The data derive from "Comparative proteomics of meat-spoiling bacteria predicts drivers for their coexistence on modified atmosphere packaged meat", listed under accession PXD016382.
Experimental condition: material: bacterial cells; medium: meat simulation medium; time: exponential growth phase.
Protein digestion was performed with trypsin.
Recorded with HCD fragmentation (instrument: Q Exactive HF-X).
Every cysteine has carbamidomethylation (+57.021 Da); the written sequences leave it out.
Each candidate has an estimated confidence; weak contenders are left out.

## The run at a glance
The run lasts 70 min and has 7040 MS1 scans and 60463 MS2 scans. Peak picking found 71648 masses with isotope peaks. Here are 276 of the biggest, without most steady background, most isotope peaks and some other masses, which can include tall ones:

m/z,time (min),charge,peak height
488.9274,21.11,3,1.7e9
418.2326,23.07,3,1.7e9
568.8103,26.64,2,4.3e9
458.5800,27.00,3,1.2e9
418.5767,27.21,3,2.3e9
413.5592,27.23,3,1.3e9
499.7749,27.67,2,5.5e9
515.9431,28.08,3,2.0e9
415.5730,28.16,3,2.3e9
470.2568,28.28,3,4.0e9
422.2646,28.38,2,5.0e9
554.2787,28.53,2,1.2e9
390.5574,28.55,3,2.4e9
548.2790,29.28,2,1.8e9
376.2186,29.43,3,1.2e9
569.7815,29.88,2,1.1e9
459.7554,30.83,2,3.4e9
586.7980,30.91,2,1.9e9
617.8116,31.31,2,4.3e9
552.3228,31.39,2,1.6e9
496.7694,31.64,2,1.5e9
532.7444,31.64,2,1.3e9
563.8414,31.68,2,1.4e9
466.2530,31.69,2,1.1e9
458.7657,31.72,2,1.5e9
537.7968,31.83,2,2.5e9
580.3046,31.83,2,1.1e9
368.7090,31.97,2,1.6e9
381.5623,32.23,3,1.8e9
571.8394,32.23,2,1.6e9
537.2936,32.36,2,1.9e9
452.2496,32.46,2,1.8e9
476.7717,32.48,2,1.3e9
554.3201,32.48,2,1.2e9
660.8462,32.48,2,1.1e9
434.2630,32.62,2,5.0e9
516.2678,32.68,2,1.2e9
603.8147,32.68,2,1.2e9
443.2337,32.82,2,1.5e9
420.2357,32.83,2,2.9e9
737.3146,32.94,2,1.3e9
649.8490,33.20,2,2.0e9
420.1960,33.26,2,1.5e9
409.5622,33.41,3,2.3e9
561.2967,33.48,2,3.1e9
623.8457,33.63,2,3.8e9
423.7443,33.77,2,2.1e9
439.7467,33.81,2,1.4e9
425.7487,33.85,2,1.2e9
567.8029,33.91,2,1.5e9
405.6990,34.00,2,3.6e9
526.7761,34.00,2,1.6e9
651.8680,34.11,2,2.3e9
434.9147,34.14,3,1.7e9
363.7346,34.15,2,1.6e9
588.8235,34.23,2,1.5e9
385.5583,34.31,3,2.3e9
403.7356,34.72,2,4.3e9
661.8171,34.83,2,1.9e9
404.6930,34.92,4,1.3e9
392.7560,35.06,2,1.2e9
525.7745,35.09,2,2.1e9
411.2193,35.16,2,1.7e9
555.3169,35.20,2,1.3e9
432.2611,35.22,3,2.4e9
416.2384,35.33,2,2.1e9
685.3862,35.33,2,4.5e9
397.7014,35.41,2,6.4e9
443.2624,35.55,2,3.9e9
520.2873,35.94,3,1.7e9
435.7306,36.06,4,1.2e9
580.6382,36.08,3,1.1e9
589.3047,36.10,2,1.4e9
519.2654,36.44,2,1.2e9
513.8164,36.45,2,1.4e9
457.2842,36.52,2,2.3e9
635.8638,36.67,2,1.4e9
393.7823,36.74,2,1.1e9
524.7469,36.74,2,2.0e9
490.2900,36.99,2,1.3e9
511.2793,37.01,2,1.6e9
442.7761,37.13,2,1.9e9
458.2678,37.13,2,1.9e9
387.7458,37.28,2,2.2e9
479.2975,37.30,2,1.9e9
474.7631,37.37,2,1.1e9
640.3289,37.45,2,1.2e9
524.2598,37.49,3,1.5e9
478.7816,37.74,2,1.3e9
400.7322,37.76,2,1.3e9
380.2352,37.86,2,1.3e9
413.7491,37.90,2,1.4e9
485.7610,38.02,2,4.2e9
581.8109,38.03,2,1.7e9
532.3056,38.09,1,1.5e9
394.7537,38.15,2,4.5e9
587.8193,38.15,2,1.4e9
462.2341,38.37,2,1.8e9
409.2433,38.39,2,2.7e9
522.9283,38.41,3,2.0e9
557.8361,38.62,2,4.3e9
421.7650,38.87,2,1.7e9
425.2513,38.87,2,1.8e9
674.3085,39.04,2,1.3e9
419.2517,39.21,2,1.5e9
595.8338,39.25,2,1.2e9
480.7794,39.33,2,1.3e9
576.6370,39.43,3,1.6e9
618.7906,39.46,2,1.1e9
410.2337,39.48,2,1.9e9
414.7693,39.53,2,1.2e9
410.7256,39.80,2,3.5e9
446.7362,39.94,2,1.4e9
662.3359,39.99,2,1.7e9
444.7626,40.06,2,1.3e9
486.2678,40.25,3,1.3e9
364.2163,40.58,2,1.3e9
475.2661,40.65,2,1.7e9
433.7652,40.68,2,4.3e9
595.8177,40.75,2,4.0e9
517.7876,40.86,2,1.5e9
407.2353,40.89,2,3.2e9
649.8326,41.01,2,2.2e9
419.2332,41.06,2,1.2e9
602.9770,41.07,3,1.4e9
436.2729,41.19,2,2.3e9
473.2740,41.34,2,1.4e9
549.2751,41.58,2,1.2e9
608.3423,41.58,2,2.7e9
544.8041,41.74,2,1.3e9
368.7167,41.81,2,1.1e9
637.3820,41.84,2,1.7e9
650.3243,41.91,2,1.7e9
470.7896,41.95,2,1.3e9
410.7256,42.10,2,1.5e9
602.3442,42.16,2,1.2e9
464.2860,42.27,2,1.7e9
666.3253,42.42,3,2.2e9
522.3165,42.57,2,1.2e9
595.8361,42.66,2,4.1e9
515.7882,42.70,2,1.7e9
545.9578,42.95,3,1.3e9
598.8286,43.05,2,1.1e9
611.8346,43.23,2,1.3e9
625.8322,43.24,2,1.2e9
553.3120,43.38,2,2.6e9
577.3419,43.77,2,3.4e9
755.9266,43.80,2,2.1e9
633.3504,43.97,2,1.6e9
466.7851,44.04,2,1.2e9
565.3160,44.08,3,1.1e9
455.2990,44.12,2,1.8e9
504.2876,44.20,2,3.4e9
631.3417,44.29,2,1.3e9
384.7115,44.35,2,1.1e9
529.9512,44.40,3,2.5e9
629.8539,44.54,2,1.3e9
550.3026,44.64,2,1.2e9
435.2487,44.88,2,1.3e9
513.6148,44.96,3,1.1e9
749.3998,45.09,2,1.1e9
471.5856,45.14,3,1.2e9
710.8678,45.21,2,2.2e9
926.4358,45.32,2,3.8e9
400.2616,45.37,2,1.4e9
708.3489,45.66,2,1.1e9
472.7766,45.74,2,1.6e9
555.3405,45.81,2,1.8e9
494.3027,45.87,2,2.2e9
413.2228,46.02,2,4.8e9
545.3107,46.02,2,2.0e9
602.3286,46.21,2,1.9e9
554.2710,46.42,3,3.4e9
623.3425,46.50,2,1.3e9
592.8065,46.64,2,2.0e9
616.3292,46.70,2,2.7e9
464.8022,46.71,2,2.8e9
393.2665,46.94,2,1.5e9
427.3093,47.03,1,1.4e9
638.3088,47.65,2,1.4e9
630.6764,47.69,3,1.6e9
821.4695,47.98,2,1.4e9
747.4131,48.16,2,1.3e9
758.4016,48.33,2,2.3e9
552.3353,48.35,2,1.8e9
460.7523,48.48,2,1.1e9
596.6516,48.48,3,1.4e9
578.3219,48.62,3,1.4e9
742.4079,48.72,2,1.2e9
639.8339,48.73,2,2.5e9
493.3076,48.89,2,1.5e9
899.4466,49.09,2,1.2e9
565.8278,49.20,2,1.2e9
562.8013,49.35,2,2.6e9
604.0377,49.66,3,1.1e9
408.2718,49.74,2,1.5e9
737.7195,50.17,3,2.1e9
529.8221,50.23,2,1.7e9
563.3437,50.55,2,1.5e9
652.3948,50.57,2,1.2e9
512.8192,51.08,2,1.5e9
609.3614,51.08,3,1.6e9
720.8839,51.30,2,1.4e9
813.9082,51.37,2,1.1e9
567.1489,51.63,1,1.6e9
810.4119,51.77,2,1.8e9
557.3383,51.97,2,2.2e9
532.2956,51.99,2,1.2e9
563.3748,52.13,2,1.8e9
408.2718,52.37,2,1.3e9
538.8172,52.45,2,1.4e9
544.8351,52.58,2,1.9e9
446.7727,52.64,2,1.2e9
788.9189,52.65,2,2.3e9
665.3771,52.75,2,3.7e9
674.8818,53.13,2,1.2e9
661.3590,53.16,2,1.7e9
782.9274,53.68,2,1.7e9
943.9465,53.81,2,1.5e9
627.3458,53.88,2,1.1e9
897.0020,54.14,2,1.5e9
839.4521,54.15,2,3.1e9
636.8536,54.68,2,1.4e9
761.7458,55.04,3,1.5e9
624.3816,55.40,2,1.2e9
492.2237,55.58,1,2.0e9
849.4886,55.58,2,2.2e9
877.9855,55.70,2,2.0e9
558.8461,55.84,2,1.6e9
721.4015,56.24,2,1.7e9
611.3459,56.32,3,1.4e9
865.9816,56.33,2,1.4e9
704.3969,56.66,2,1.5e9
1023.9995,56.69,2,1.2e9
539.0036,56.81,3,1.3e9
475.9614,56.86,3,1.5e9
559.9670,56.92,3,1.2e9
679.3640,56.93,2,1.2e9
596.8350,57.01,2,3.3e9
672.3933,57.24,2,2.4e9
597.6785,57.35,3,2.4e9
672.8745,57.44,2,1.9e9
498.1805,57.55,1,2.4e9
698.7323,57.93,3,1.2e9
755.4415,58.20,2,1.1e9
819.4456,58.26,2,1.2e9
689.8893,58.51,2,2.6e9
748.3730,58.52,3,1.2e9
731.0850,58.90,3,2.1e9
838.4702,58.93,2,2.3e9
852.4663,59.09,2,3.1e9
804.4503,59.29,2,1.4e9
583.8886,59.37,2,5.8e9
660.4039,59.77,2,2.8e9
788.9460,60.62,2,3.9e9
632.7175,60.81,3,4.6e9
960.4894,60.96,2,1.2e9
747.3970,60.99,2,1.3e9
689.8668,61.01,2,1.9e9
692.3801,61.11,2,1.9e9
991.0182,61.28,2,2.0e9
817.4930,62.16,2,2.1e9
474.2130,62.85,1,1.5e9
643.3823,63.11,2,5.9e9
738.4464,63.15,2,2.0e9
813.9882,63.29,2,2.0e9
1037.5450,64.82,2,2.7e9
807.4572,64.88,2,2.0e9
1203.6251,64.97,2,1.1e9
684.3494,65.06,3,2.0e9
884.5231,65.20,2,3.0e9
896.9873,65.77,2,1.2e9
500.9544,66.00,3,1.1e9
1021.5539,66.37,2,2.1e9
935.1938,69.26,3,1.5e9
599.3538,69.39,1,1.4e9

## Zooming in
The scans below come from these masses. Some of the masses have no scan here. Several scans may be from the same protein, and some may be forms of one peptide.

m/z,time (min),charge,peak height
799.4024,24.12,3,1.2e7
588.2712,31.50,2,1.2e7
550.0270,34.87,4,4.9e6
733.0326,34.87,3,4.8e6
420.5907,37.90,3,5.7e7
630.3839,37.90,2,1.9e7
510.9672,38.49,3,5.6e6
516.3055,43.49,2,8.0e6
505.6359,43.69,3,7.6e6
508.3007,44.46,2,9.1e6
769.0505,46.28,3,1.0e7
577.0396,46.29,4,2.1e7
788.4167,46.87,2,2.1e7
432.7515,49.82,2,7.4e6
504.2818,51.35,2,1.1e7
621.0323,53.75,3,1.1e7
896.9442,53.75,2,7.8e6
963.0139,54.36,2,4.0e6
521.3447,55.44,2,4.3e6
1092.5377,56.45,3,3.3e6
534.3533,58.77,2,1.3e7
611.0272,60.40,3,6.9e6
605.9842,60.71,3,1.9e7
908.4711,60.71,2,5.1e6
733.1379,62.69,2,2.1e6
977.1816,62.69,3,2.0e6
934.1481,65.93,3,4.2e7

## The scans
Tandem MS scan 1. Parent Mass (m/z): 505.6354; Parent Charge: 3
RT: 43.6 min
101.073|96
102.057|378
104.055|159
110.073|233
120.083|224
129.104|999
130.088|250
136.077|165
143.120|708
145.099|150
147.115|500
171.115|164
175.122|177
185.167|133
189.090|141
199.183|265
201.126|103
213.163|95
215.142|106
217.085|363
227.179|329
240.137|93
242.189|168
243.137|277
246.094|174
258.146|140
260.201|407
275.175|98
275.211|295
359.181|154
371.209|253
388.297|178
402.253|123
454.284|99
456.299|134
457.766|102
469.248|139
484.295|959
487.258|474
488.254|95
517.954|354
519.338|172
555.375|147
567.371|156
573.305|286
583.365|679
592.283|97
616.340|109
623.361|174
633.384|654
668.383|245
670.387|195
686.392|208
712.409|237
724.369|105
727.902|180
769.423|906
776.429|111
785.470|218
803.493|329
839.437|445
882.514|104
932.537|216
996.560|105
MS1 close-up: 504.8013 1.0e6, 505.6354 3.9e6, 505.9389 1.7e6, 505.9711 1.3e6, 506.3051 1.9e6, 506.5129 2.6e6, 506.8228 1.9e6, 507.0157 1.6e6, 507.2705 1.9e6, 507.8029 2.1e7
Putative peptide: DRVIVEGINMIKK (confident)
Source protein: Large ribosomal subunit protein uL24 (rplX, A0A1D2JVC5)
Fragment ions: E immonium = 102.057, M immonium = 104.055, y1-H2O = 129.104, y1-NH3 = 130.088, y1 = 147.115, y2 = 275.211, internal INM = 359.181, b3 = 371.209, y3 = 388.297, y7++ = 402.253, a4 = 456.299, y8-H2O++ = 457.766, b4 = 484.295, y4 = 519.338, b5 = 583.365, y5 = 633.384, b6 = 712.409, y7 = 803.493, b8 = 882.514, y8 = 932.537, b9 = 996.560

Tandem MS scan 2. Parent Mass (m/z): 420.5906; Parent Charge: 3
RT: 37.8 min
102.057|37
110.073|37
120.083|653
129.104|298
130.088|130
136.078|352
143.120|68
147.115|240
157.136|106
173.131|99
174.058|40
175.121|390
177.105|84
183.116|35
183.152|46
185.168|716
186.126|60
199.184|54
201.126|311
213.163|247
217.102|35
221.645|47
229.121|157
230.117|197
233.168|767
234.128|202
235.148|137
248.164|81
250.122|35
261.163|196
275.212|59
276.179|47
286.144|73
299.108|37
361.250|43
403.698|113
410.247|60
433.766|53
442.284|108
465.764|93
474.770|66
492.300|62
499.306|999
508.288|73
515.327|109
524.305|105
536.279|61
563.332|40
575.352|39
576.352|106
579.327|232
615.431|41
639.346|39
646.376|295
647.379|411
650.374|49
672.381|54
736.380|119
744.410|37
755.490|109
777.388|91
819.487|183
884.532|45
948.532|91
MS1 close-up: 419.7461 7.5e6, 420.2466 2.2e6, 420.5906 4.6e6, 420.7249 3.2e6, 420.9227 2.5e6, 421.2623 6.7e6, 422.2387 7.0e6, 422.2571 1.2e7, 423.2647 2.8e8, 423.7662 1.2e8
Putative peptide: VIVEGINM(+15.99)IKK (confident)
Source protein: Large ribosomal subunit protein uL24 (rplX, A0A1D2JVC5)
Fragment ions: E immonium = 102.057, y1-H2O = 129.104, y1-NH3 = 130.088, y1 = 147.115, a2 = 185.168, b2 = 213.163, y2 = 275.212, y7++ = 410.247, y8-H2O++ = 465.764, y8++ = 474.770, y9++ = 524.305, y7-CH4SO = 755.490, y7 = 819.487, y8-CH4SO = 884.532, y8 = 948.532

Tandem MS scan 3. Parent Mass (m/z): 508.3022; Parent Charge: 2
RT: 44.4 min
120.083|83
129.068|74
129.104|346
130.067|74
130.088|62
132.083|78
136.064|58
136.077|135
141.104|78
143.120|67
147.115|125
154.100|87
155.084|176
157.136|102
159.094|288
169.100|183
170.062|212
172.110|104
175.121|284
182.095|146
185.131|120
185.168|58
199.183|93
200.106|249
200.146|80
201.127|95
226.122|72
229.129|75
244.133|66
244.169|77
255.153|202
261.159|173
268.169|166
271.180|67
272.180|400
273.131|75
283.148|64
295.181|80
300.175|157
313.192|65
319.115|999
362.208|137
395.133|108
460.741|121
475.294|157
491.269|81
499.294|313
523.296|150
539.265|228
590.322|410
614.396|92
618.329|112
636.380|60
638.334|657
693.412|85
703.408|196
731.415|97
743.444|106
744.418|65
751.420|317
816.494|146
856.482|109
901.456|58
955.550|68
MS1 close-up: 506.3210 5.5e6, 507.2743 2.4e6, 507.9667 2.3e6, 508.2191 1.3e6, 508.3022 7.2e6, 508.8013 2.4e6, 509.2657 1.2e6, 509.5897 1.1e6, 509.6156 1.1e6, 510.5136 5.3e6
Putative peptide: QALIDLTNK (confident)
Source protein: Putative nucleotide- or NAD- binding protein (Epimerase family protein YfhF) (BTBSAS_260007, A0A2X0QIS7)
Fragment ions: y1-H2O = 129.104, y1-NH3 = 130.088, y1 = 147.115, a2 = 172.110, b2-H2O = 182.095, b2 = 200.106, y2-NH3 = 244.133, y2 = 261.159, b3-H2O = 295.181, b3 = 313.192, y3 = 362.208, y4 = 475.294, prec-H2O++ = 499.294, b5-H2O = 523.296, y5 = 590.322, b6-H2O = 636.380, y6 = 703.408, y7 = 816.494

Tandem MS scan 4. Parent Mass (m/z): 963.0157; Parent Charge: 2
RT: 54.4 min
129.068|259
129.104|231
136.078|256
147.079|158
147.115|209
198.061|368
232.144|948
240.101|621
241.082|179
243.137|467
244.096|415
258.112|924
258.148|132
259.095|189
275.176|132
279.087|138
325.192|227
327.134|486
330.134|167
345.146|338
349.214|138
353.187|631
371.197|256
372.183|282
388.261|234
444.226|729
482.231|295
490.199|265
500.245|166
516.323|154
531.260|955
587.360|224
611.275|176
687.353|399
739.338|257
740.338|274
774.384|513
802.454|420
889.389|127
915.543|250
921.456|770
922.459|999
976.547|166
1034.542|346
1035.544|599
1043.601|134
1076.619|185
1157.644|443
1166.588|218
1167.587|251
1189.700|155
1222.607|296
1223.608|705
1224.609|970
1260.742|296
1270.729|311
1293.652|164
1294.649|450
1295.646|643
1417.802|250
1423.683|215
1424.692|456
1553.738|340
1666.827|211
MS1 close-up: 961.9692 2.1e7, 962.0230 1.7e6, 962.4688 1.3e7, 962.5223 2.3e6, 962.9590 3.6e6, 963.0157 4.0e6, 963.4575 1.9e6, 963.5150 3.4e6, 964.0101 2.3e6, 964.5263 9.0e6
Putative peptide: DQTYFLNQLSQAQLQK (probable)
Source protein: tRNA-specific 2-thiouridylase MnmA (mnmA, A0A1D2KJ03)
Fragment ions: y1-H2O = 129.104, Y immonium = 136.078, y1 = 147.115, b2 = 244.096, y2-NH3 = 258.148, y2 = 275.176, b3-H2O = 327.134, b3 = 345.146, y3 = 388.261, b4-H2O = 490.199, y4 = 516.323, y5 = 587.360, y7 = 802.454, y8 = 915.543, y9 = 1043.601, y10 = 1157.644, y11 = 1270.729, y12 = 1417.802
Another precursor seems to contribute: EQLEEAGMIFSGVSPDGR, 2+, precursor 961.47. Ions: y2 = 232.144, b2 = 258.112, b3 = 371.197, y4 = 444.226, b4 = 500.245, y5 = 531.260, y7 = 687.353, y8 = 774.384, y9 = 921.456, y10 = 1034.542, y12 = 1222.607, y13 = 1293.652

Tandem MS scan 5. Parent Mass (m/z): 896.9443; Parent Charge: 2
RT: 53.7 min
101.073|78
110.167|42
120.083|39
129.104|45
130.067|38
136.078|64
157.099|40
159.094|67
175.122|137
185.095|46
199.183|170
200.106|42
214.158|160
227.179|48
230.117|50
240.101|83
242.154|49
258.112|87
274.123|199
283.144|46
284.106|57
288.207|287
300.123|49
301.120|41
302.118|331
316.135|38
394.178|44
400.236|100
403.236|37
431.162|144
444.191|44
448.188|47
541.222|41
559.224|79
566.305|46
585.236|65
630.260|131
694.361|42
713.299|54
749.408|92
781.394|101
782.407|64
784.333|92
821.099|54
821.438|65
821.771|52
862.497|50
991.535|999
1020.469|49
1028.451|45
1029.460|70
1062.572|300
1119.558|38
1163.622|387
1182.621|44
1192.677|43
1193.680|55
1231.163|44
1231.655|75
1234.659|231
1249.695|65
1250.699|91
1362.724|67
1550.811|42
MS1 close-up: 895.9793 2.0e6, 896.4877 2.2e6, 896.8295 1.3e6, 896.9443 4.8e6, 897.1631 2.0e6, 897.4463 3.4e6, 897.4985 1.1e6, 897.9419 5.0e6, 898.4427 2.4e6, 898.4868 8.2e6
Putative peptide: DWEQATAPLSQYDIR (confident)
Source protein: Putative nucleotide- or NAD- binding protein (Epimerase family protein YfhF) (BTBSAS_260007, A0A2X0QIS7)
Fragment ions: Q immonium = 101.073, Y immonium = 136.078, W immonium = 159.094, y1 = 175.122, internal QA = 200.106, internal EQ-CO = 230.117, internal EQ-H2O = 240.101, internal EQ = 258.112, a2 = 274.123, b2-H2O = 284.106, y2 = 288.207, b2 = 302.118, internal WE = 316.135, y3 = 403.236, b3 = 431.162, internal WEQ = 444.191, b4 = 559.224, y4 = 566.305, b5 = 630.260, y5 = 694.361, b6-H2O = 713.299, y6 = 781.394, b7-H2O = 784.333, y8 = 991.535, y9 = 1062.572, y10 = 1163.622, y11 = 1234.659, y12 = 1362.724

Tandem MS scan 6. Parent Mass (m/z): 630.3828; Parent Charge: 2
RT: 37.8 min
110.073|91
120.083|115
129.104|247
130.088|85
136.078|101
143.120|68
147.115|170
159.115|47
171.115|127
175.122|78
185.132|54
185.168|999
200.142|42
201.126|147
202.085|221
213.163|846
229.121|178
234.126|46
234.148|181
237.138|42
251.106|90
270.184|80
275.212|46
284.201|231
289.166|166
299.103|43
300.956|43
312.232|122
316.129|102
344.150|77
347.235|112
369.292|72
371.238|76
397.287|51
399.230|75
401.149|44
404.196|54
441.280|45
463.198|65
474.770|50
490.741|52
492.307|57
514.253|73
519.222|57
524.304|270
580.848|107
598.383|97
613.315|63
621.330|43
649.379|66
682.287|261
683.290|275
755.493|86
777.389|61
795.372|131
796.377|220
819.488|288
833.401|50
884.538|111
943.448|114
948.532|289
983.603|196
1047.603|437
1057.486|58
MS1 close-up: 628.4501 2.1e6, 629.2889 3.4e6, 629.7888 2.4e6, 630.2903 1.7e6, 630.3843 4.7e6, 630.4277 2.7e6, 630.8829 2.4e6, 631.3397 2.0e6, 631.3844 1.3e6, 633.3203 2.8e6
Same neutral mass as scan 2, at another charge and at about the same time. Shared peaks include that scan's b2, y1, y2, y7, y8, y8++ and y9++.
Putative peptide: VIVEGINM(+15.99)IKK (confident)
Source protein: Large ribosomal subunit protein uL24 (rplX, A0A1D2JVC5)
Fragment ions: y1-H2O = 129.104, y1-NH3 = 130.088, internal GI-CO = 143.120, y1 = 147.115, internal GI = 171.115, a2 = 185.168, internal VE-CO = 201.126, b2 = 213.163, internal VE = 229.121, y2 = 275.212, b3 = 312.232, internal IVEG = 399.230, b4 = 441.280, y8++ = 474.770, y9-CH4SO++ = 492.307, y9++ = 524.304, y10++ = 580.848, prec-CH4SO++ = 598.383, y5 = 649.379, y7-CH4SO = 755.493, y7 = 819.488, y8-CH4SO = 884.538, y8 = 948.532, y9-CH4SO = 983.603, y9 = 1047.603
Another precursor seems to contribute: SNNFIYDDNR, 2+, precursor 629.29. Ions: y1 = 175.122, b2 = 202.085, y2 = 289.166, b3 = 316.129, y3 = 404.196, b4 = 463.198, y4 = 519.222, y5 = 682.287, y6 = 795.372

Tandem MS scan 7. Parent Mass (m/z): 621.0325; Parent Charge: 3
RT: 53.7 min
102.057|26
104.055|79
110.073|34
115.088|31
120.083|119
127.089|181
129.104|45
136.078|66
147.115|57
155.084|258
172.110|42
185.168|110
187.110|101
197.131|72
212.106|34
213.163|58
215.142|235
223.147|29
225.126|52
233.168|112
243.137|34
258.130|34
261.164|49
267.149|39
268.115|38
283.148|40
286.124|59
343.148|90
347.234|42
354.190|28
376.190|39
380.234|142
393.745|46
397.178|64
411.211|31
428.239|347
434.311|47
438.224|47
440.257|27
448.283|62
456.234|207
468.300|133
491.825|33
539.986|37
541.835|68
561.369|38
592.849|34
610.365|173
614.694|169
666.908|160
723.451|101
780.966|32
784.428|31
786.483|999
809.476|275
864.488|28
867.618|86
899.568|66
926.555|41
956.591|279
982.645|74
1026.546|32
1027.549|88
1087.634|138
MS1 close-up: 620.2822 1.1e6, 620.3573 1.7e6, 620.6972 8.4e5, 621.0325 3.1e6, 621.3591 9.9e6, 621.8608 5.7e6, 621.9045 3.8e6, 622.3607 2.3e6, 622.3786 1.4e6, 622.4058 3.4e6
Putative peptide: ELGDILHRPTFIPVPR as its M+1 isotope (confident)
Source protein: Putative nucleotide- or NAD- binding protein (Epimerase family protein YfhF) (BTBSAS_260007, A0A2X0QIS7)
Fragment ions: a1 = 102.057, H immonium = 110.073, F immonium = 120.083, a2 = 215.142, b2-H2O = 225.126, b2 = 243.137, b4-H2O = 397.178, y4 = 468.300, y14+++ = 539.986, y9++ = 541.835, y10++ = 610.365, prec-H2O+++ = 614.694, y11++ = 666.908, y12++ = 723.451, y13++ = 780.966, y14++ = 809.476, y8 = 926.555

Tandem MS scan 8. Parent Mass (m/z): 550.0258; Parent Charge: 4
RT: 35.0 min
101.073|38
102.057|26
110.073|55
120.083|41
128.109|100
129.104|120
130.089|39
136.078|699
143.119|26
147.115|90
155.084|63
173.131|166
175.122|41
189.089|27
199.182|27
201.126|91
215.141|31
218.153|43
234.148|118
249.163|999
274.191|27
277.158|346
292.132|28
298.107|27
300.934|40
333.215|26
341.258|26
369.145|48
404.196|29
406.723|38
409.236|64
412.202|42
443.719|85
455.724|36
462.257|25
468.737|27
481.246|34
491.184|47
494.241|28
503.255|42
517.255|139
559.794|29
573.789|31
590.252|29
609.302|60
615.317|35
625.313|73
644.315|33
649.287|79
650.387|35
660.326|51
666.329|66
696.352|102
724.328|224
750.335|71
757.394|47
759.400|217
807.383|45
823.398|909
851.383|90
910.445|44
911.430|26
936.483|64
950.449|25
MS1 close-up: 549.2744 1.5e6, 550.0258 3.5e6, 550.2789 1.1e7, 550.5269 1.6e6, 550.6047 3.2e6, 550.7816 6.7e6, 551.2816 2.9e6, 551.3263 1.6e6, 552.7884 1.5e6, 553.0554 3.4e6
Putative peptide: VTPGVGAHTHEFITTGQDDSK (probable)
Source protein: Diaminopimelate decarboxylase (lysA, A0A1D2KJ48)
Fragment ions: Q immonium = 101.073, E immonium = 102.057, H immonium = 110.073, F immonium = 120.083, y1-H2O = 129.104, y1-NH3 = 130.089, y1 = 147.115, a2 = 173.131, b2 = 201.126, y2 = 234.148, y6 = 649.287, y19+++ = 666.329, y7 = 750.335, y8 = 851.383, y18++ = 950.449
Another precursor seems to contribute: YIVDM(+15.99)EVSK, 2+, precursor 550.28. Ions: b2 = 277.158, y3 = 333.215, y5 = 609.302, y6 = 724.328, y7 = 823.398, y8 = 936.483

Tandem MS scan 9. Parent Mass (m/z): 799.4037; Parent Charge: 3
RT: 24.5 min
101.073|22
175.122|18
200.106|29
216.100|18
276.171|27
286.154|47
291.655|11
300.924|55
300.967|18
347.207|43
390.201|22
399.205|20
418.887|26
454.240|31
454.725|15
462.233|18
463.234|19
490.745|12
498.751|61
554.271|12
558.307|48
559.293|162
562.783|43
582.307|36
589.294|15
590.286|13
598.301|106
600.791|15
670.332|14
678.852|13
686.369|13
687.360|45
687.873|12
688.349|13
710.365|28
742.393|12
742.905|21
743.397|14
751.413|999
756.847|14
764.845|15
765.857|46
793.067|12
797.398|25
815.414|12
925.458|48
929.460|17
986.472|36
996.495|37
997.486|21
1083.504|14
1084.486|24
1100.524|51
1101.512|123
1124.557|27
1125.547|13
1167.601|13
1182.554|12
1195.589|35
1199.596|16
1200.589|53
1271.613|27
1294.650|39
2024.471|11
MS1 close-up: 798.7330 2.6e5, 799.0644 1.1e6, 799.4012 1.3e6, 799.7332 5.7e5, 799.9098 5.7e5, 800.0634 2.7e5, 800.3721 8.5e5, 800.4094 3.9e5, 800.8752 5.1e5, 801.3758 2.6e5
Putative peptide: unassigned

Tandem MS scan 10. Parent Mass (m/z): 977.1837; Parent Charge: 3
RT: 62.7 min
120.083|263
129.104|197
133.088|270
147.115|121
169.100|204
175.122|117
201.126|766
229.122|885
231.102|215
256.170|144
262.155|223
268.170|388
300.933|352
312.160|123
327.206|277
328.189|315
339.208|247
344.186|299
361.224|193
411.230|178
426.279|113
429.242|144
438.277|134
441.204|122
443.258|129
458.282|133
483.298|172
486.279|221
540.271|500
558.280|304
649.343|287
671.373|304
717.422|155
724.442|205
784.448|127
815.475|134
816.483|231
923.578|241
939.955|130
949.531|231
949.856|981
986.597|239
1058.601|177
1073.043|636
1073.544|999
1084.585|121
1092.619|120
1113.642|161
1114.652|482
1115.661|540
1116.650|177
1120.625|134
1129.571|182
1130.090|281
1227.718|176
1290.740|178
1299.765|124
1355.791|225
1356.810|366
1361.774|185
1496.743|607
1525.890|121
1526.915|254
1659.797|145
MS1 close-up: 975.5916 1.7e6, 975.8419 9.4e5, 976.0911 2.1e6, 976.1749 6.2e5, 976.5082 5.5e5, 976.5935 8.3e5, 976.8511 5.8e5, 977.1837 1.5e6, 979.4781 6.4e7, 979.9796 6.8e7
Putative peptide: DIVTEILPAVAFYPAEDYHQAFYKK as its M+1 isotope (probable)
Source protein: Peptide methionine sulfoxide reductase MsrA (msrA, A0A1D2LAT7)
Fragment ions: F immonium = 120.083, y1-H2O = 129.104, y1 = 147.115, a2 = 201.126, b2 = 229.122, internal PAV = 268.170, b3 = 328.189, internal PAVA = 339.208, internal TEI = 344.186, b4-H2O = 411.230, b4 = 429.242, y3 = 438.277, internal IVTE = 443.258, internal PAVAF = 486.279, b5-H2O = 540.271, b5 = 558.280, internal PAVAFY = 649.343, b6 = 671.373, b7 = 784.448, b19++ = 1073.043, b19++ M+1 = 1073.544, y8 = 1084.585, y19++ = 1129.571, y12 = 1496.743, y13 = 1659.797

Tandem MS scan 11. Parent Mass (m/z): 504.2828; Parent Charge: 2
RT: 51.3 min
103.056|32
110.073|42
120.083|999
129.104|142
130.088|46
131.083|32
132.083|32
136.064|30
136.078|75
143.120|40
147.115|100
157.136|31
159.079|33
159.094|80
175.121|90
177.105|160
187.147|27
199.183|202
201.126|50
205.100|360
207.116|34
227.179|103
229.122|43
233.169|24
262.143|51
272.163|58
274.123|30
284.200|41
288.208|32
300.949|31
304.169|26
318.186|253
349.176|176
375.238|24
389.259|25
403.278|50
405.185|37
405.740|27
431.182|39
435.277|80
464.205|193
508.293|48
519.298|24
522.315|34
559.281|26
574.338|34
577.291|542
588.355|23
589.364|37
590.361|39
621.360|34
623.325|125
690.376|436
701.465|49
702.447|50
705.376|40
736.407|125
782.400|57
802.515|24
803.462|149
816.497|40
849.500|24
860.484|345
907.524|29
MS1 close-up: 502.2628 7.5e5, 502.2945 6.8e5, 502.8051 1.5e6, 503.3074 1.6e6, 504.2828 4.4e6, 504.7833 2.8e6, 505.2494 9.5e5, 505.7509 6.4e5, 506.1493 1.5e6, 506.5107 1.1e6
Putative peptide: FGLILDSDK (confident)
Source protein: Putative nucleotide- or NAD- binding protein (Epimerase family protein YfhF) (BTBSAS_260007, A0A2X0QIS7)
Fragment ions: F immonium = 120.083, y1-H2O = 129.104, y1-NH3 = 130.088, y1 = 147.115, a2 = 177.105, internal LI-CO = 199.183, internal LD-CO = 201.126, b2 = 205.100, internal LI = 227.179, internal LD = 229.122, y2 = 262.143, internal GLI = 284.200, b3 = 318.186, y3 = 349.176, internal LDSD = 431.182, y4 = 464.205, y5-H2O = 559.281, y5 = 577.291, y6 = 690.376, y7 = 803.462, y8 = 860.484

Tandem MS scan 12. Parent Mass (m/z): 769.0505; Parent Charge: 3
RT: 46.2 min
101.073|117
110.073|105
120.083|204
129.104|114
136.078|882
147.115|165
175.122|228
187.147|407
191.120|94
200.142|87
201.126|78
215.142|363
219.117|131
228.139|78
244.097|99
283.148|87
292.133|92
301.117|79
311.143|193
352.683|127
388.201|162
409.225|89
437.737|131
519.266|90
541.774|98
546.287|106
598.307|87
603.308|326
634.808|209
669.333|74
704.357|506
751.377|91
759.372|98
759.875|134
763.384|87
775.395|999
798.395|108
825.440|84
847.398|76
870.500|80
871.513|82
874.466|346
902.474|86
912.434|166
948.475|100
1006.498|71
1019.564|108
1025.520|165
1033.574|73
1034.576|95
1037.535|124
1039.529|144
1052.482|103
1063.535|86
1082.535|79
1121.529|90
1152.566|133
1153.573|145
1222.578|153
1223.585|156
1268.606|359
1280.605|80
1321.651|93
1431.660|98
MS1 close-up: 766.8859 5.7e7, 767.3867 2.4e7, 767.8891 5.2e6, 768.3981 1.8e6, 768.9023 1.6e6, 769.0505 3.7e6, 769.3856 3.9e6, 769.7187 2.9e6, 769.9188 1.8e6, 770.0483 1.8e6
Putative peptide: AFLEHAENLGADYVATGHYAR (confident)
Source protein: tRNA-specific 2-thiouridylase MnmA (mnmA, A0A1D2KJ03)
Fragment ions: H immonium = 110.073, F immonium = 120.083, Y immonium = 136.078, y1 = 175.122, a2 = 191.120, internal NL-CO = 200.142, b2 = 219.117, internal NL = 228.139, internal EN = 244.097, y6++ = 352.683, y7++ = 388.201, y3 = 409.225, y8++ = 437.737, y9++ = 519.266, b10++ = 541.774, y4 = 546.287, b5 = 598.307, y5 = 603.308, b12++ = 634.808, y6 = 704.357, y7 = 775.395, b7 = 798.395, y8 = 874.466, b8 = 912.434, b9 = 1025.520, y9 = 1037.535, b10 = 1082.535, y10 = 1152.566, b11 = 1153.573, b12 = 1268.606, b13 = 1431.660

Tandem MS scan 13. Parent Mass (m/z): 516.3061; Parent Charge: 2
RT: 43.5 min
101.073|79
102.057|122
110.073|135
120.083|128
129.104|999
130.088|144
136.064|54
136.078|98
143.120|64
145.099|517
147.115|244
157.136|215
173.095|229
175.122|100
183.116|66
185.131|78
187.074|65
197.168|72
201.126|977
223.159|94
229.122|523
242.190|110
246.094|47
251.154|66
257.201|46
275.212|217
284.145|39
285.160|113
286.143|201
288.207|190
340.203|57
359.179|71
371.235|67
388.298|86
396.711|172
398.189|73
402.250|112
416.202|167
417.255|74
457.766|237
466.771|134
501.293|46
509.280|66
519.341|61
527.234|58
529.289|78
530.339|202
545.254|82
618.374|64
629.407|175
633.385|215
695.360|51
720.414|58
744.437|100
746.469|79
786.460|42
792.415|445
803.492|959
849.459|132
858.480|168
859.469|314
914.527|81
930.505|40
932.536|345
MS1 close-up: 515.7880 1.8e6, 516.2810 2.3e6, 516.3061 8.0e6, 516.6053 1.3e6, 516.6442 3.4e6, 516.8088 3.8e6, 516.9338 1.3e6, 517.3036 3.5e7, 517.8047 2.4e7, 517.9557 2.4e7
Compared with scan 1, this peptide measures about 483.29 Da lighter. Shared peaks include scan 1's y1, y2, y3, y4, y5, y7, y7++ and y8. Moved by the same mass: that scan's b6 to 229.122 (b2 here).
Putative peptide: VEGINMIKK (confident)
Source protein: Large ribosomal subunit protein uL24 (rplX, A0A1D2JVC5)
Fragment ions: E immonium = 102.057, y1-H2O = 129.104, y1-NH3 = 130.088, y1 = 147.115, internal EG = 187.074, a2 = 201.126, b2 = 229.122, internal IK = 242.190, internal NM = 246.094, y2-H2O = 257.201, y2 = 275.212, internal GIN = 285.160, b3 = 286.143, internal INM = 359.179, y3 = 388.298, y7++ = 402.250, internal GINM = 416.202, y8-H2O++ = 457.766, y8++ = 466.771, y4 = 519.341, y5 = 633.385, y6 = 746.469, y7-NH3 = 786.460, y7 = 803.492, y8-H2O = 914.527, y8 = 932.536

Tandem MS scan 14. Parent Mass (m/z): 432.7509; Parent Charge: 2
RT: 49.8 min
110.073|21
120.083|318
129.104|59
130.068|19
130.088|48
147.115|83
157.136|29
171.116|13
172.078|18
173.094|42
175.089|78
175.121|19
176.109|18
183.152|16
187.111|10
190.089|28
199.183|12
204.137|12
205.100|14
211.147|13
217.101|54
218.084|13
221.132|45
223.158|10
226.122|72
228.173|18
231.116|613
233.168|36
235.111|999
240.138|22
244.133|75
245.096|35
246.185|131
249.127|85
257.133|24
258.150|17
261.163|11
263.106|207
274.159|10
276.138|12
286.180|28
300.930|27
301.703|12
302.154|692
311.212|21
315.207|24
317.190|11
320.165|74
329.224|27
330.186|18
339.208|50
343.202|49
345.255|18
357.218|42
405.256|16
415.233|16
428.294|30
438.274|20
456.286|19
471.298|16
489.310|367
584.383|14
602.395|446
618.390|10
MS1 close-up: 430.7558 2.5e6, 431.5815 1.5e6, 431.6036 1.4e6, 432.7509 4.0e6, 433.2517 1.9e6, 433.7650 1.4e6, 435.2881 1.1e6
Putative peptide: DFLGSVVK (confident)
Source protein: Putative nucleotide- or NAD- binding protein (Epimerase family protein YfhF) (BTBSAS_260007, A0A2X0QIS7)
Fragment ions: F immonium = 120.083, y1-H2O = 129.104, y1-NH3 = 130.088, y1 = 147.115, internal LG = 171.116, internal SV = 187.111, internal GSV-H2O = 226.122, y2-H2O = 228.173, internal FL-CO = 233.168, a2 = 235.111, internal LGS-H2O = 240.138, internal GSV = 244.133, b2-H2O = 245.096, y2 = 246.185, internal LGS = 258.150, internal FL = 261.163, b2 = 263.106, internal SVV = 286.180, y6++ = 301.703, internal GSVV = 343.202, y3 = 345.255, internal LGSV = 357.218, y5-H2O = 471.298, y5 = 489.310, y6-H2O = 584.383, y6 = 602.395

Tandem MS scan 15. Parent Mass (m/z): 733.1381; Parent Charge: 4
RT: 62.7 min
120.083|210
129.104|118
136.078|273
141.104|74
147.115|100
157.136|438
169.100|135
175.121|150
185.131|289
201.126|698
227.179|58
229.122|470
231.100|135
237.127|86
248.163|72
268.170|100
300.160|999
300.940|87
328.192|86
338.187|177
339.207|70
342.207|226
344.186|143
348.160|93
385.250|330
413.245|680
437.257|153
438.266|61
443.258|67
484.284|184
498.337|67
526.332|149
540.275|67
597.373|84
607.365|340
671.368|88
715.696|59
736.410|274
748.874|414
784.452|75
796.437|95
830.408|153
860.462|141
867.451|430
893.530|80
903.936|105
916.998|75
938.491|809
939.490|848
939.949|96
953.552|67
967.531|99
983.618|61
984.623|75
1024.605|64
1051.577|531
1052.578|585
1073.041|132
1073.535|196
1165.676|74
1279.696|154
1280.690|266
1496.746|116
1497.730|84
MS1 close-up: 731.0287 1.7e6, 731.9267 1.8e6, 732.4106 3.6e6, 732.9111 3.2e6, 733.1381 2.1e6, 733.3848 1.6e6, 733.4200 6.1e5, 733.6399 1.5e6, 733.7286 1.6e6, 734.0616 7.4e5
Putative peptide: DIVTEILPAVAFYPAEDYHQAFYKK as its M+1 isotope (probable)
Source protein: Peptide methionine sulfoxide reductase MsrA (msrA, A0A1D2LAT7)
Fragment ions: F immonium = 120.083, y1-H2O = 129.104, Y immonium = 136.078, y1 = 147.115, a2 = 201.126, b2 = 229.122, internal PAV = 268.170, b3 = 328.192, internal PAVA = 339.207, internal TEI = 344.186, y3 = 438.266, internal IVTE = 443.258, b5-H2O = 540.275, b6 = 671.368, y18+++ = 715.696, y12++ = 748.874, b7 = 784.452, y13++ = 830.408, y14++ = 903.936, y24+++ = 938.491, b19++ = 1073.041, b19++ M+1 = 1073.535, y12 = 1496.746

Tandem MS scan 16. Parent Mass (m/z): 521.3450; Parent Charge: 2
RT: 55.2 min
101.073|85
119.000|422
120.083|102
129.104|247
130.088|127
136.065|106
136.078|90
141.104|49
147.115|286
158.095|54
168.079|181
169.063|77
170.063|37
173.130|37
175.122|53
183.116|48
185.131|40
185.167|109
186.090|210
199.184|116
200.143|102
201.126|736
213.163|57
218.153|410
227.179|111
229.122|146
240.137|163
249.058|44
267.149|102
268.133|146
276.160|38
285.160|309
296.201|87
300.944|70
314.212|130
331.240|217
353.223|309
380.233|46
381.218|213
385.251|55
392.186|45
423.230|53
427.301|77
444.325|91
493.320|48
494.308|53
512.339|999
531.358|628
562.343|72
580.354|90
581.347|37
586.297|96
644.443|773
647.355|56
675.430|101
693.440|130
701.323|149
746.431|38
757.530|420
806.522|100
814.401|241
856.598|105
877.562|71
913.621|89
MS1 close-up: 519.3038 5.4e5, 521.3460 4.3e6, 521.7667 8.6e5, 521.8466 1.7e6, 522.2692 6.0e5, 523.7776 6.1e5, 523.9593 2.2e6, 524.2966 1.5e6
Putative peptide: QGVILSIIAK (confident)
Source protein: Large ribosomal subunit protein uL24 (rplX, A0A1D2JVC5)
Fragment ions: a1 = 101.073, y1-H2O = 129.104, y1-NH3 = 130.088, y1 = 147.115, a2 = 158.095, b2-H2O = 168.079, b2-NH3 = 169.063, internal IA = 185.131, internal VI-CO = 185.167, b2 = 186.090, internal IL-CO = 199.184, y2-H2O = 200.143, y2-NH3 = 201.126, internal VI = 213.163, y2 = 218.153, internal IL = 227.179, b3-H2O = 267.149, b3-NH3 = 268.133, b3 = 285.160, y3-NH3 = 314.212, y3 = 331.240, b4-H2O = 380.233, b4-NH3 = 381.218, internal SIIA = 385.251, y4-NH3 = 427.301, y4 = 444.325, b5-H2O = 493.320, b5-NH3 = 494.308, prec-H2O++ = 512.339, y5 = 531.358, b6-H2O = 580.354, y6 = 644.443, b7-H2O = 693.440, y7 = 757.530, b8-H2O = 806.522, y8 = 856.598, b9-H2O = 877.562, y9 = 913.621

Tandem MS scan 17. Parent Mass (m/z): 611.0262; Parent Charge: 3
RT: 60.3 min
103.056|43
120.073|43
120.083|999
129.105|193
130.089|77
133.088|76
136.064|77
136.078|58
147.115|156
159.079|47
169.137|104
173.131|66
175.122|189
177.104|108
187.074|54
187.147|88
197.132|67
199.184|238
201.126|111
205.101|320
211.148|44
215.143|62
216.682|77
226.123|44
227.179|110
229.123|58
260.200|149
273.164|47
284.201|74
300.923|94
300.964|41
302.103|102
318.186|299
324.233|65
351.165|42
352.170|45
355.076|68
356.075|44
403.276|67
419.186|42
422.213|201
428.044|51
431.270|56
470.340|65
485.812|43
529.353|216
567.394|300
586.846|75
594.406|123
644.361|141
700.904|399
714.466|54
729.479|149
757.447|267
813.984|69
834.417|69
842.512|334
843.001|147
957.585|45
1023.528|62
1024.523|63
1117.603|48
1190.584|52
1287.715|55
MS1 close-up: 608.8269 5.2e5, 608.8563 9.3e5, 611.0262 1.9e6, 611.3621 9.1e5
Against scan 11, the neutral mass is about 823.51 Da heavier. Recurring here: that scan's b2, b3 and y1. Shifted by that mass: that scan's y4 to 1287.715 (y12 here).
Putative peptide: FGLILDSDKGAFPPLLK (confident)
Source protein: Putative nucleotide- or NAD- binding protein (Epimerase family protein YfhF) (BTBSAS_260007, A0A2X0QIS7)
Fragment ions: F immonium = 120.083, y1-H2O = 129.105, y1-NH3 = 130.089, y1 = 147.115, a2 = 177.104, y3++ = 187.147, internal LI-CO = 199.184, internal LD-CO = 201.126, b2 = 205.101, internal PL = 211.148, internal LI = 227.179, internal LD = 229.123, y2 = 260.200, y5++ = 284.201, b3 = 318.186, internal PLL = 324.233, a4 = 403.276, b4 = 431.270, y4 = 470.340, y9++ = 485.812, y5 = 567.394, y11++ = 586.846, y12++ = 644.361, y13++ = 700.904, y6 = 714.466, y14++ = 757.447, y15++ = 813.984, b11 = 1117.603, y12 = 1287.715

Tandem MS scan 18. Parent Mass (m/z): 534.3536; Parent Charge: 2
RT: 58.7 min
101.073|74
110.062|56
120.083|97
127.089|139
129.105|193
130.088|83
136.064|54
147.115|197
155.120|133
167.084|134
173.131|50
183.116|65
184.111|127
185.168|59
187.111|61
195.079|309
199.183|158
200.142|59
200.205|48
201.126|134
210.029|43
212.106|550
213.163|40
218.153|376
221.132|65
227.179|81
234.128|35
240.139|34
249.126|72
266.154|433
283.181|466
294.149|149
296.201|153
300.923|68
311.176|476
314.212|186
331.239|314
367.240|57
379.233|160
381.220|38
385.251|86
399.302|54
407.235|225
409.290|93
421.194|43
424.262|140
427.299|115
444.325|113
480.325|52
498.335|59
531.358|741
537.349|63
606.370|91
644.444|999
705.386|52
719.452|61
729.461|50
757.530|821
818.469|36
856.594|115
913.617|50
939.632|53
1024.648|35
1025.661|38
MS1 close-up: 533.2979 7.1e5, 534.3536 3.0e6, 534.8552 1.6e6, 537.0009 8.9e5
Compared with scan 16, the neutral mass is about 26.02 Da heavier. Recurring here: scan 16's y2, y3, y4, y5, y6, y7, y8 and y9. Shifted by that mass: that scan's b2 to 212.106, b3 to 311.176.
Putative peptide: (+26.02)-QGVILSIIAK (probable)
Source protein: Large ribosomal subunit protein uL24 (rplX, A0A1D2JVC5)
Fragment ions: Q immonium = 101.073, a1 = 127.089, y1-H2O = 129.105, y1-NH3 = 130.088, y1 = 147.115, a2 = 184.111, internal VI-CO = 185.168, b2-NH3 = 195.079, internal IL-CO = 199.183, y2-H2O = 200.142, y2-NH3 = 201.126, b2 = 212.106, internal VI = 213.163, y2 = 218.153, internal IL = 227.179, a3 = 283.181, b3-NH3 = 294.149, b3 = 311.176, y3-NH3 = 314.212, y3 = 331.239, internal SIIA = 385.251, b4-NH3 = 407.235, b4 = 424.262, y4-NH3 = 427.299, y4 = 444.325, y5 = 531.358, b5 = 537.349, b6-H2O = 606.370, y6 = 644.444, b7-H2O = 719.452, y7 = 757.530, y8 = 856.594, y9 = 913.617

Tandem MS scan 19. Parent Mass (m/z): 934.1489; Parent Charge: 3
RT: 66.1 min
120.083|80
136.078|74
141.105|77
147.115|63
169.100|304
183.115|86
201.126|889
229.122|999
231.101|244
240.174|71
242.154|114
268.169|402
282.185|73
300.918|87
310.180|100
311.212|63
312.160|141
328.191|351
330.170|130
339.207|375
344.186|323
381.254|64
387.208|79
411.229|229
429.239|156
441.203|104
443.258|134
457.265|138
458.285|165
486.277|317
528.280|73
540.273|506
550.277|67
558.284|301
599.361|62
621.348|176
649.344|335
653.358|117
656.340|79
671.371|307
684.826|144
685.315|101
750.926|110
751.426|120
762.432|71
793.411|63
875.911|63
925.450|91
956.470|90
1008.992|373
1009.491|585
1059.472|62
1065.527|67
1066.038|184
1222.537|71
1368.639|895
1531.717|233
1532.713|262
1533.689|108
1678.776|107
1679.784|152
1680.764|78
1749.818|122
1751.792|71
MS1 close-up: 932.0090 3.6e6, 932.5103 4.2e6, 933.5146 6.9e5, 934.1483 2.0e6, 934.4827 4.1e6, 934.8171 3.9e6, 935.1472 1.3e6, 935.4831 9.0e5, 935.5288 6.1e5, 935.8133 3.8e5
Putative peptide: DIVTEILPAVAFYPAEDYHQAFYK (confident)
Source protein: Peptide methionine sulfoxide reductase MsrA (msrA, A0A1D2LAT7)
Fragment ions: F immonium = 120.083, Y immonium = 136.078, internal PA-CO = 141.105, y1 = 147.115, internal PA = 169.100, a2 = 201.126, b2 = 229.122, internal TE = 231.101, internal AVA = 242.154, internal PAV = 268.169, internal LPA = 282.185, y2 = 310.180, internal VTE-H2O = 312.160, b3 = 328.191, internal VTE = 330.170, internal PAVA = 339.207, internal TEI = 344.186, internal LPAV = 381.254, b4-H2O = 411.229, b4 = 429.239, internal IVTE = 443.258, internal PAVAF = 486.277, b5-H2O = 540.273, b5 = 558.284, internal PAVAFY = 649.344, b6-H2O = 653.358, b6 = 671.371, y11++ = 684.826, y6 = 793.411, y7 = 956.470, y17++ = 1008.992, y17++ M+1 = 1009.491, y18++ = 1065.527, y11 = 1368.639, y12 = 1531.717, y12 M+1 = 1532.713, y13 = 1678.776, y13 M+1 = 1679.784, y14 = 1749.818

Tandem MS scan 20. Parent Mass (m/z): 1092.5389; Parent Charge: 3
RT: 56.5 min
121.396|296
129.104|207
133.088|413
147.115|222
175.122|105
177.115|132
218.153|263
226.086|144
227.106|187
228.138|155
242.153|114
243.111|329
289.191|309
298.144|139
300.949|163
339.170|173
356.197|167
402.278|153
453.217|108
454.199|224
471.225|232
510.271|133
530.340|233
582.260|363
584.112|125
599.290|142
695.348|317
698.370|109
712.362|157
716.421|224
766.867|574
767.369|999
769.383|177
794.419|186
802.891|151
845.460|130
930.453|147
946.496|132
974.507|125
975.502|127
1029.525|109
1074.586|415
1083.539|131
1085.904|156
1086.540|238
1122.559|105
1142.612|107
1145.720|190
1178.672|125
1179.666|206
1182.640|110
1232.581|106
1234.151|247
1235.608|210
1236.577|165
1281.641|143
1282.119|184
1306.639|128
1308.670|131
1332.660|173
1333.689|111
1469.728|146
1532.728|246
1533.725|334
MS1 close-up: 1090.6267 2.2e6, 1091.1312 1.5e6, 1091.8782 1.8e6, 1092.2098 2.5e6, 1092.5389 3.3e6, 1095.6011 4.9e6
Putative peptide: unknown

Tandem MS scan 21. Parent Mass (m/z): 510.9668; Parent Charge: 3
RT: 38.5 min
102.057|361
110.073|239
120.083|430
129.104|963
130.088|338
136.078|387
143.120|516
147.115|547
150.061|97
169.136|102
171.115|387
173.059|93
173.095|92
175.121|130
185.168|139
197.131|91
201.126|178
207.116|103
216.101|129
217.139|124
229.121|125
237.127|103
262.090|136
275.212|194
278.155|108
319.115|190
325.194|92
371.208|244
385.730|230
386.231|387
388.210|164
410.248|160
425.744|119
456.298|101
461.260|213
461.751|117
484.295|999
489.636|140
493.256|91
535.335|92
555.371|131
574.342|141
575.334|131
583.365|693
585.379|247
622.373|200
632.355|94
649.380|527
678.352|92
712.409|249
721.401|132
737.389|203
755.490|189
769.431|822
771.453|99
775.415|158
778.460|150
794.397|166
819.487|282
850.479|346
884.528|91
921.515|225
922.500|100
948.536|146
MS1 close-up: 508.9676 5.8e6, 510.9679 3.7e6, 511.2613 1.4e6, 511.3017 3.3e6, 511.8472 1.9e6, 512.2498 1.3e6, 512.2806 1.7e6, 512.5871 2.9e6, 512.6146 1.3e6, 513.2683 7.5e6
Compared with scan 1, this peptide measures about 15.99 Da heavier. Shared peaks include scan 1's b3, b4, b5, b6, y1 and y2. Moved by the same mass, divided by the ion's charge: that scan's y4 to 535.335, y5 to 649.380, y7 to 819.487, y7++ to 410.248, y8 to 948.536.
Putative peptide: DRVIVEGINM(+15.99)IKK (confident)
Source protein: Large ribosomal subunit protein uL24 (rplX, A0A1D2JVC5)
Fragment ions: E immonium = 102.057, y1-H2O = 129.104, y1-NH3 = 130.088, y1 = 147.115, y2 = 275.212, y5++ = 325.194, b3 = 371.208, y7++ = 410.248, a4 = 456.298, b4 = 484.295, prec-CH4SO+++ = 489.636, y4 = 535.335, a5 = 555.371, b5 = 583.365, y5-CH4SO = 585.379, y5-NH3 = 632.355, y5 = 649.380, b6 = 712.409, y7-CH4SO = 755.490, b7 = 769.431, y7 = 819.487, y8-CH4SO = 884.528, y8 = 948.536

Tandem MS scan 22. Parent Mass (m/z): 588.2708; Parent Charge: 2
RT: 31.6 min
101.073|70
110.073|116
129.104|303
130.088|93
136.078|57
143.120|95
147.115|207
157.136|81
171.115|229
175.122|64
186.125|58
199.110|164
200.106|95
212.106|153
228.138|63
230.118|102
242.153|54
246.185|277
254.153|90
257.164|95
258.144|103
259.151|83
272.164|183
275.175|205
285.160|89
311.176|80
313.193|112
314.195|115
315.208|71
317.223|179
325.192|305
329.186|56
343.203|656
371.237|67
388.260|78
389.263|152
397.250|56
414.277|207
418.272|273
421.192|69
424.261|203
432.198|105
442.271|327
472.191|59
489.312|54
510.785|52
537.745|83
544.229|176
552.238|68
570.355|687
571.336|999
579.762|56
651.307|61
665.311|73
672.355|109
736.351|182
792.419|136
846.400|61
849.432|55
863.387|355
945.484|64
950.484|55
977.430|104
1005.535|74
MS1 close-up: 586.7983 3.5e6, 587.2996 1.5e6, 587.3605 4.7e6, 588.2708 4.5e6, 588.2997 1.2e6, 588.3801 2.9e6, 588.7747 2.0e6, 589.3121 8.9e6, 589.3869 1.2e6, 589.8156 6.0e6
Putative peptide: TPNPDVMCNK (confident)
Source protein: tRNA-specific 2-thiouridylase MnmA (mnmA, A0A1D2KJ03)
Fragment ions: y1-H2O = 129.104, y1-NH3 = 130.088, y1 = 147.115, a2 = 171.115, b2 = 199.110, a3 = 285.160, y3 = 421.192, y7++ = 432.198, y9++ = 537.745, y4 = 552.238, prec-NH3++ = 579.762, y5 = 651.307, y7 = 863.387, y8 = 977.430

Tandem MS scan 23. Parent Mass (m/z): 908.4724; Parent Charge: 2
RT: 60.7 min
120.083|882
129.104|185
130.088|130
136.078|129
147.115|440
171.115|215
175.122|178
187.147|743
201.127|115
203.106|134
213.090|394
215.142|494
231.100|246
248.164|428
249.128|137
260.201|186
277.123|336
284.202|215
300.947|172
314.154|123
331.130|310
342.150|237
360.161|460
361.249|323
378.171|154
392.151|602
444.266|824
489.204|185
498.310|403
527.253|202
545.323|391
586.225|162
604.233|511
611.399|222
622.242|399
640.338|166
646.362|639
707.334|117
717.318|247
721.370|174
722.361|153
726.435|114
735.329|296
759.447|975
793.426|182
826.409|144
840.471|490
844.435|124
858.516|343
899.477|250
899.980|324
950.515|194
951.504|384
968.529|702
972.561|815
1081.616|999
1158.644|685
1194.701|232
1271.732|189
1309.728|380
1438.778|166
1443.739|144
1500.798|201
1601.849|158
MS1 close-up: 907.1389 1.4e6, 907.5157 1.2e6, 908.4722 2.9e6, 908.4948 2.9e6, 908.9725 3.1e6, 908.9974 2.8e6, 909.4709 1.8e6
Putative peptide: ETFEDIIQNDLHLTK (confident)
Source protein: Diaminopimelate decarboxylase (lysA, A0A1D2KJ48)
Fragment ions: F immonium = 120.083, y1-H2O = 129.104, y1-NH3 = 130.088, y1 = 147.115, a2 = 203.106, b2-H2O = 213.090, b2 = 231.100, y2 = 248.164, internal TF = 249.128, internal FE = 277.123, b3-H2O = 360.161, y3 = 361.249, b3 = 378.171, internal FED = 392.151, b4-H2O = 489.204, y4 = 498.310, b5-H2O = 604.233, y5 = 611.399, b5 = 622.242, y11-H2O++ = 646.362, a6 = 707.334, b6-H2O = 717.318, b6 = 735.329, y13++ = 793.426, b14-H2O++ = 826.409, y7 = 840.471, y8-H2O = 950.515, y8-NH3 = 951.504, y8 = 968.529, y9 = 1081.616, y10 = 1194.701, y11 = 1309.728, y12 = 1438.778
Another precursor seems to contribute: TLTGGDLWNVLTTPTAR, 2+, precursor 908.50. Ions: y1 = 175.122, b2 = 215.142, y4 = 444.266, y7 = 759.447, b8 = 844.435, y8 = 858.516, y9 = 972.561, y10 = 1158.644, y11 = 1271.732, y14 = 1500.798, y15 = 1601.849

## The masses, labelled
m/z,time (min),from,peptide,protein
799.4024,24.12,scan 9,unassigned,-
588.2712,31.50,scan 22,TPNPDVMCNK,mnmA
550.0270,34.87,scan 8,VTPGVGAHTHEFITTGQDDSK,lysA
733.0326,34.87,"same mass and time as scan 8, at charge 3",VTPGVGAHTHEFITTGQDDSK,lysA
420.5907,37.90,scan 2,VIVEGINM(+15.99)IKK,rplX
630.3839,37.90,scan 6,VIVEGINM(+15.99)IKK,rplX
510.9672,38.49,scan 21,DRVIVEGINM(+15.99)IKK,rplX
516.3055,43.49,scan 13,VEGINMIKK,rplX
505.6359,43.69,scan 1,DRVIVEGINMIKK,rplX
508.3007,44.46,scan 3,QALIDLTNK,Putative nucleotide- or NAD- binding protein (Epimerase family protein YfhF) (A0A2X0QIS7)
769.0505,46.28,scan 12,AFLEHAENLGADYVATGHYAR,mnmA
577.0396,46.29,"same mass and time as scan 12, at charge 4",AFLEHAENLGADYVATGHYAR,mnmA
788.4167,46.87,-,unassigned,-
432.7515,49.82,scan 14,DFLGSVVK,Putative nucleotide- or NAD- binding protein (Epimerase family protein YfhF) (A0A2X0QIS7)
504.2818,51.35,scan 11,FGLILDSDK,Putative nucleotide- or NAD- binding protein (Epimerase family protein YfhF) (A0A2X0QIS7)
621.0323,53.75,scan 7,ELGDILHRPTFIPVPR as its M+1 isotope,Putative nucleotide- or NAD- binding protein (Epimerase family protein YfhF) (A0A2X0QIS7)
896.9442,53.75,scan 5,DWEQATAPLSQYDIR,Putative nucleotide- or NAD- binding protein (Epimerase family protein YfhF) (A0A2X0QIS7)
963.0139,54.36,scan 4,DQTYFLNQLSQAQLQK,mnmA
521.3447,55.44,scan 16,QGVILSIIAK,rplX
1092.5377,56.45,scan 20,unassigned,-
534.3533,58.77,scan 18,(+26.02)-QGVILSIIAK,rplX
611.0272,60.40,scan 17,FGLILDSDKGAFPPLLK,Putative nucleotide- or NAD- binding protein (Epimerase family protein YfhF) (A0A2X0QIS7)
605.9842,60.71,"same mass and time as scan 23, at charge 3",ETFEDIIQNDLHLTK,lysA
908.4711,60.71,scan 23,ETFEDIIQNDLHLTK,lysA
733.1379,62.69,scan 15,DIVTEILPAVAFYPAEDYHQAFYKK as its M+1 isotope,msrA
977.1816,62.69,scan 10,DIVTEILPAVAFYPAEDYHQAFYKK as its M+1 isotope,msrA
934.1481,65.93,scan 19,DIVTEILPAVAFYPAEDYHQAFYK,msrA

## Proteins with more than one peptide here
- Scans 1, 2, 6, 13, 16, 18 and 21: 4 peptides of Large ribosomal subunit protein uL24 (rplX, A0A1D2JVC5). These scans cover residues 20-29 and 31-43 of its 102 residues.
- Scans 3, 5, 7, 11, 14 and 17: 6 peptides of Putative nucleotide- or NAD- binding protein (Epimerase family protein YfhF) (BTBSAS_260007, A0A2X0QIS7). These scans cover residues 142-164, 170-186, 244-259 and 298-306 of its 306 residues.
- Scans 4, 12 and 22: 3 peptides of tRNA-specific 2-thiouridylase MnmA (mnmA, A0A1D2KJ03). These scans cover residues 98-107, 113-133 and 153-168 of its 372 residues.
- Scans 8 and 23: 2 peptides of Diaminopimelate decarboxylase (lysA, A0A1D2KJ48). These scans cover residues 156-176 and 421-435 of its 436 residues.
- Scans 10, 15 and 19: 2 peptides of Peptide methionine sulfoxide reductase MsrA (msrA, A0A1D2LAT7). These scans cover residues 129-153 of its 177 residues.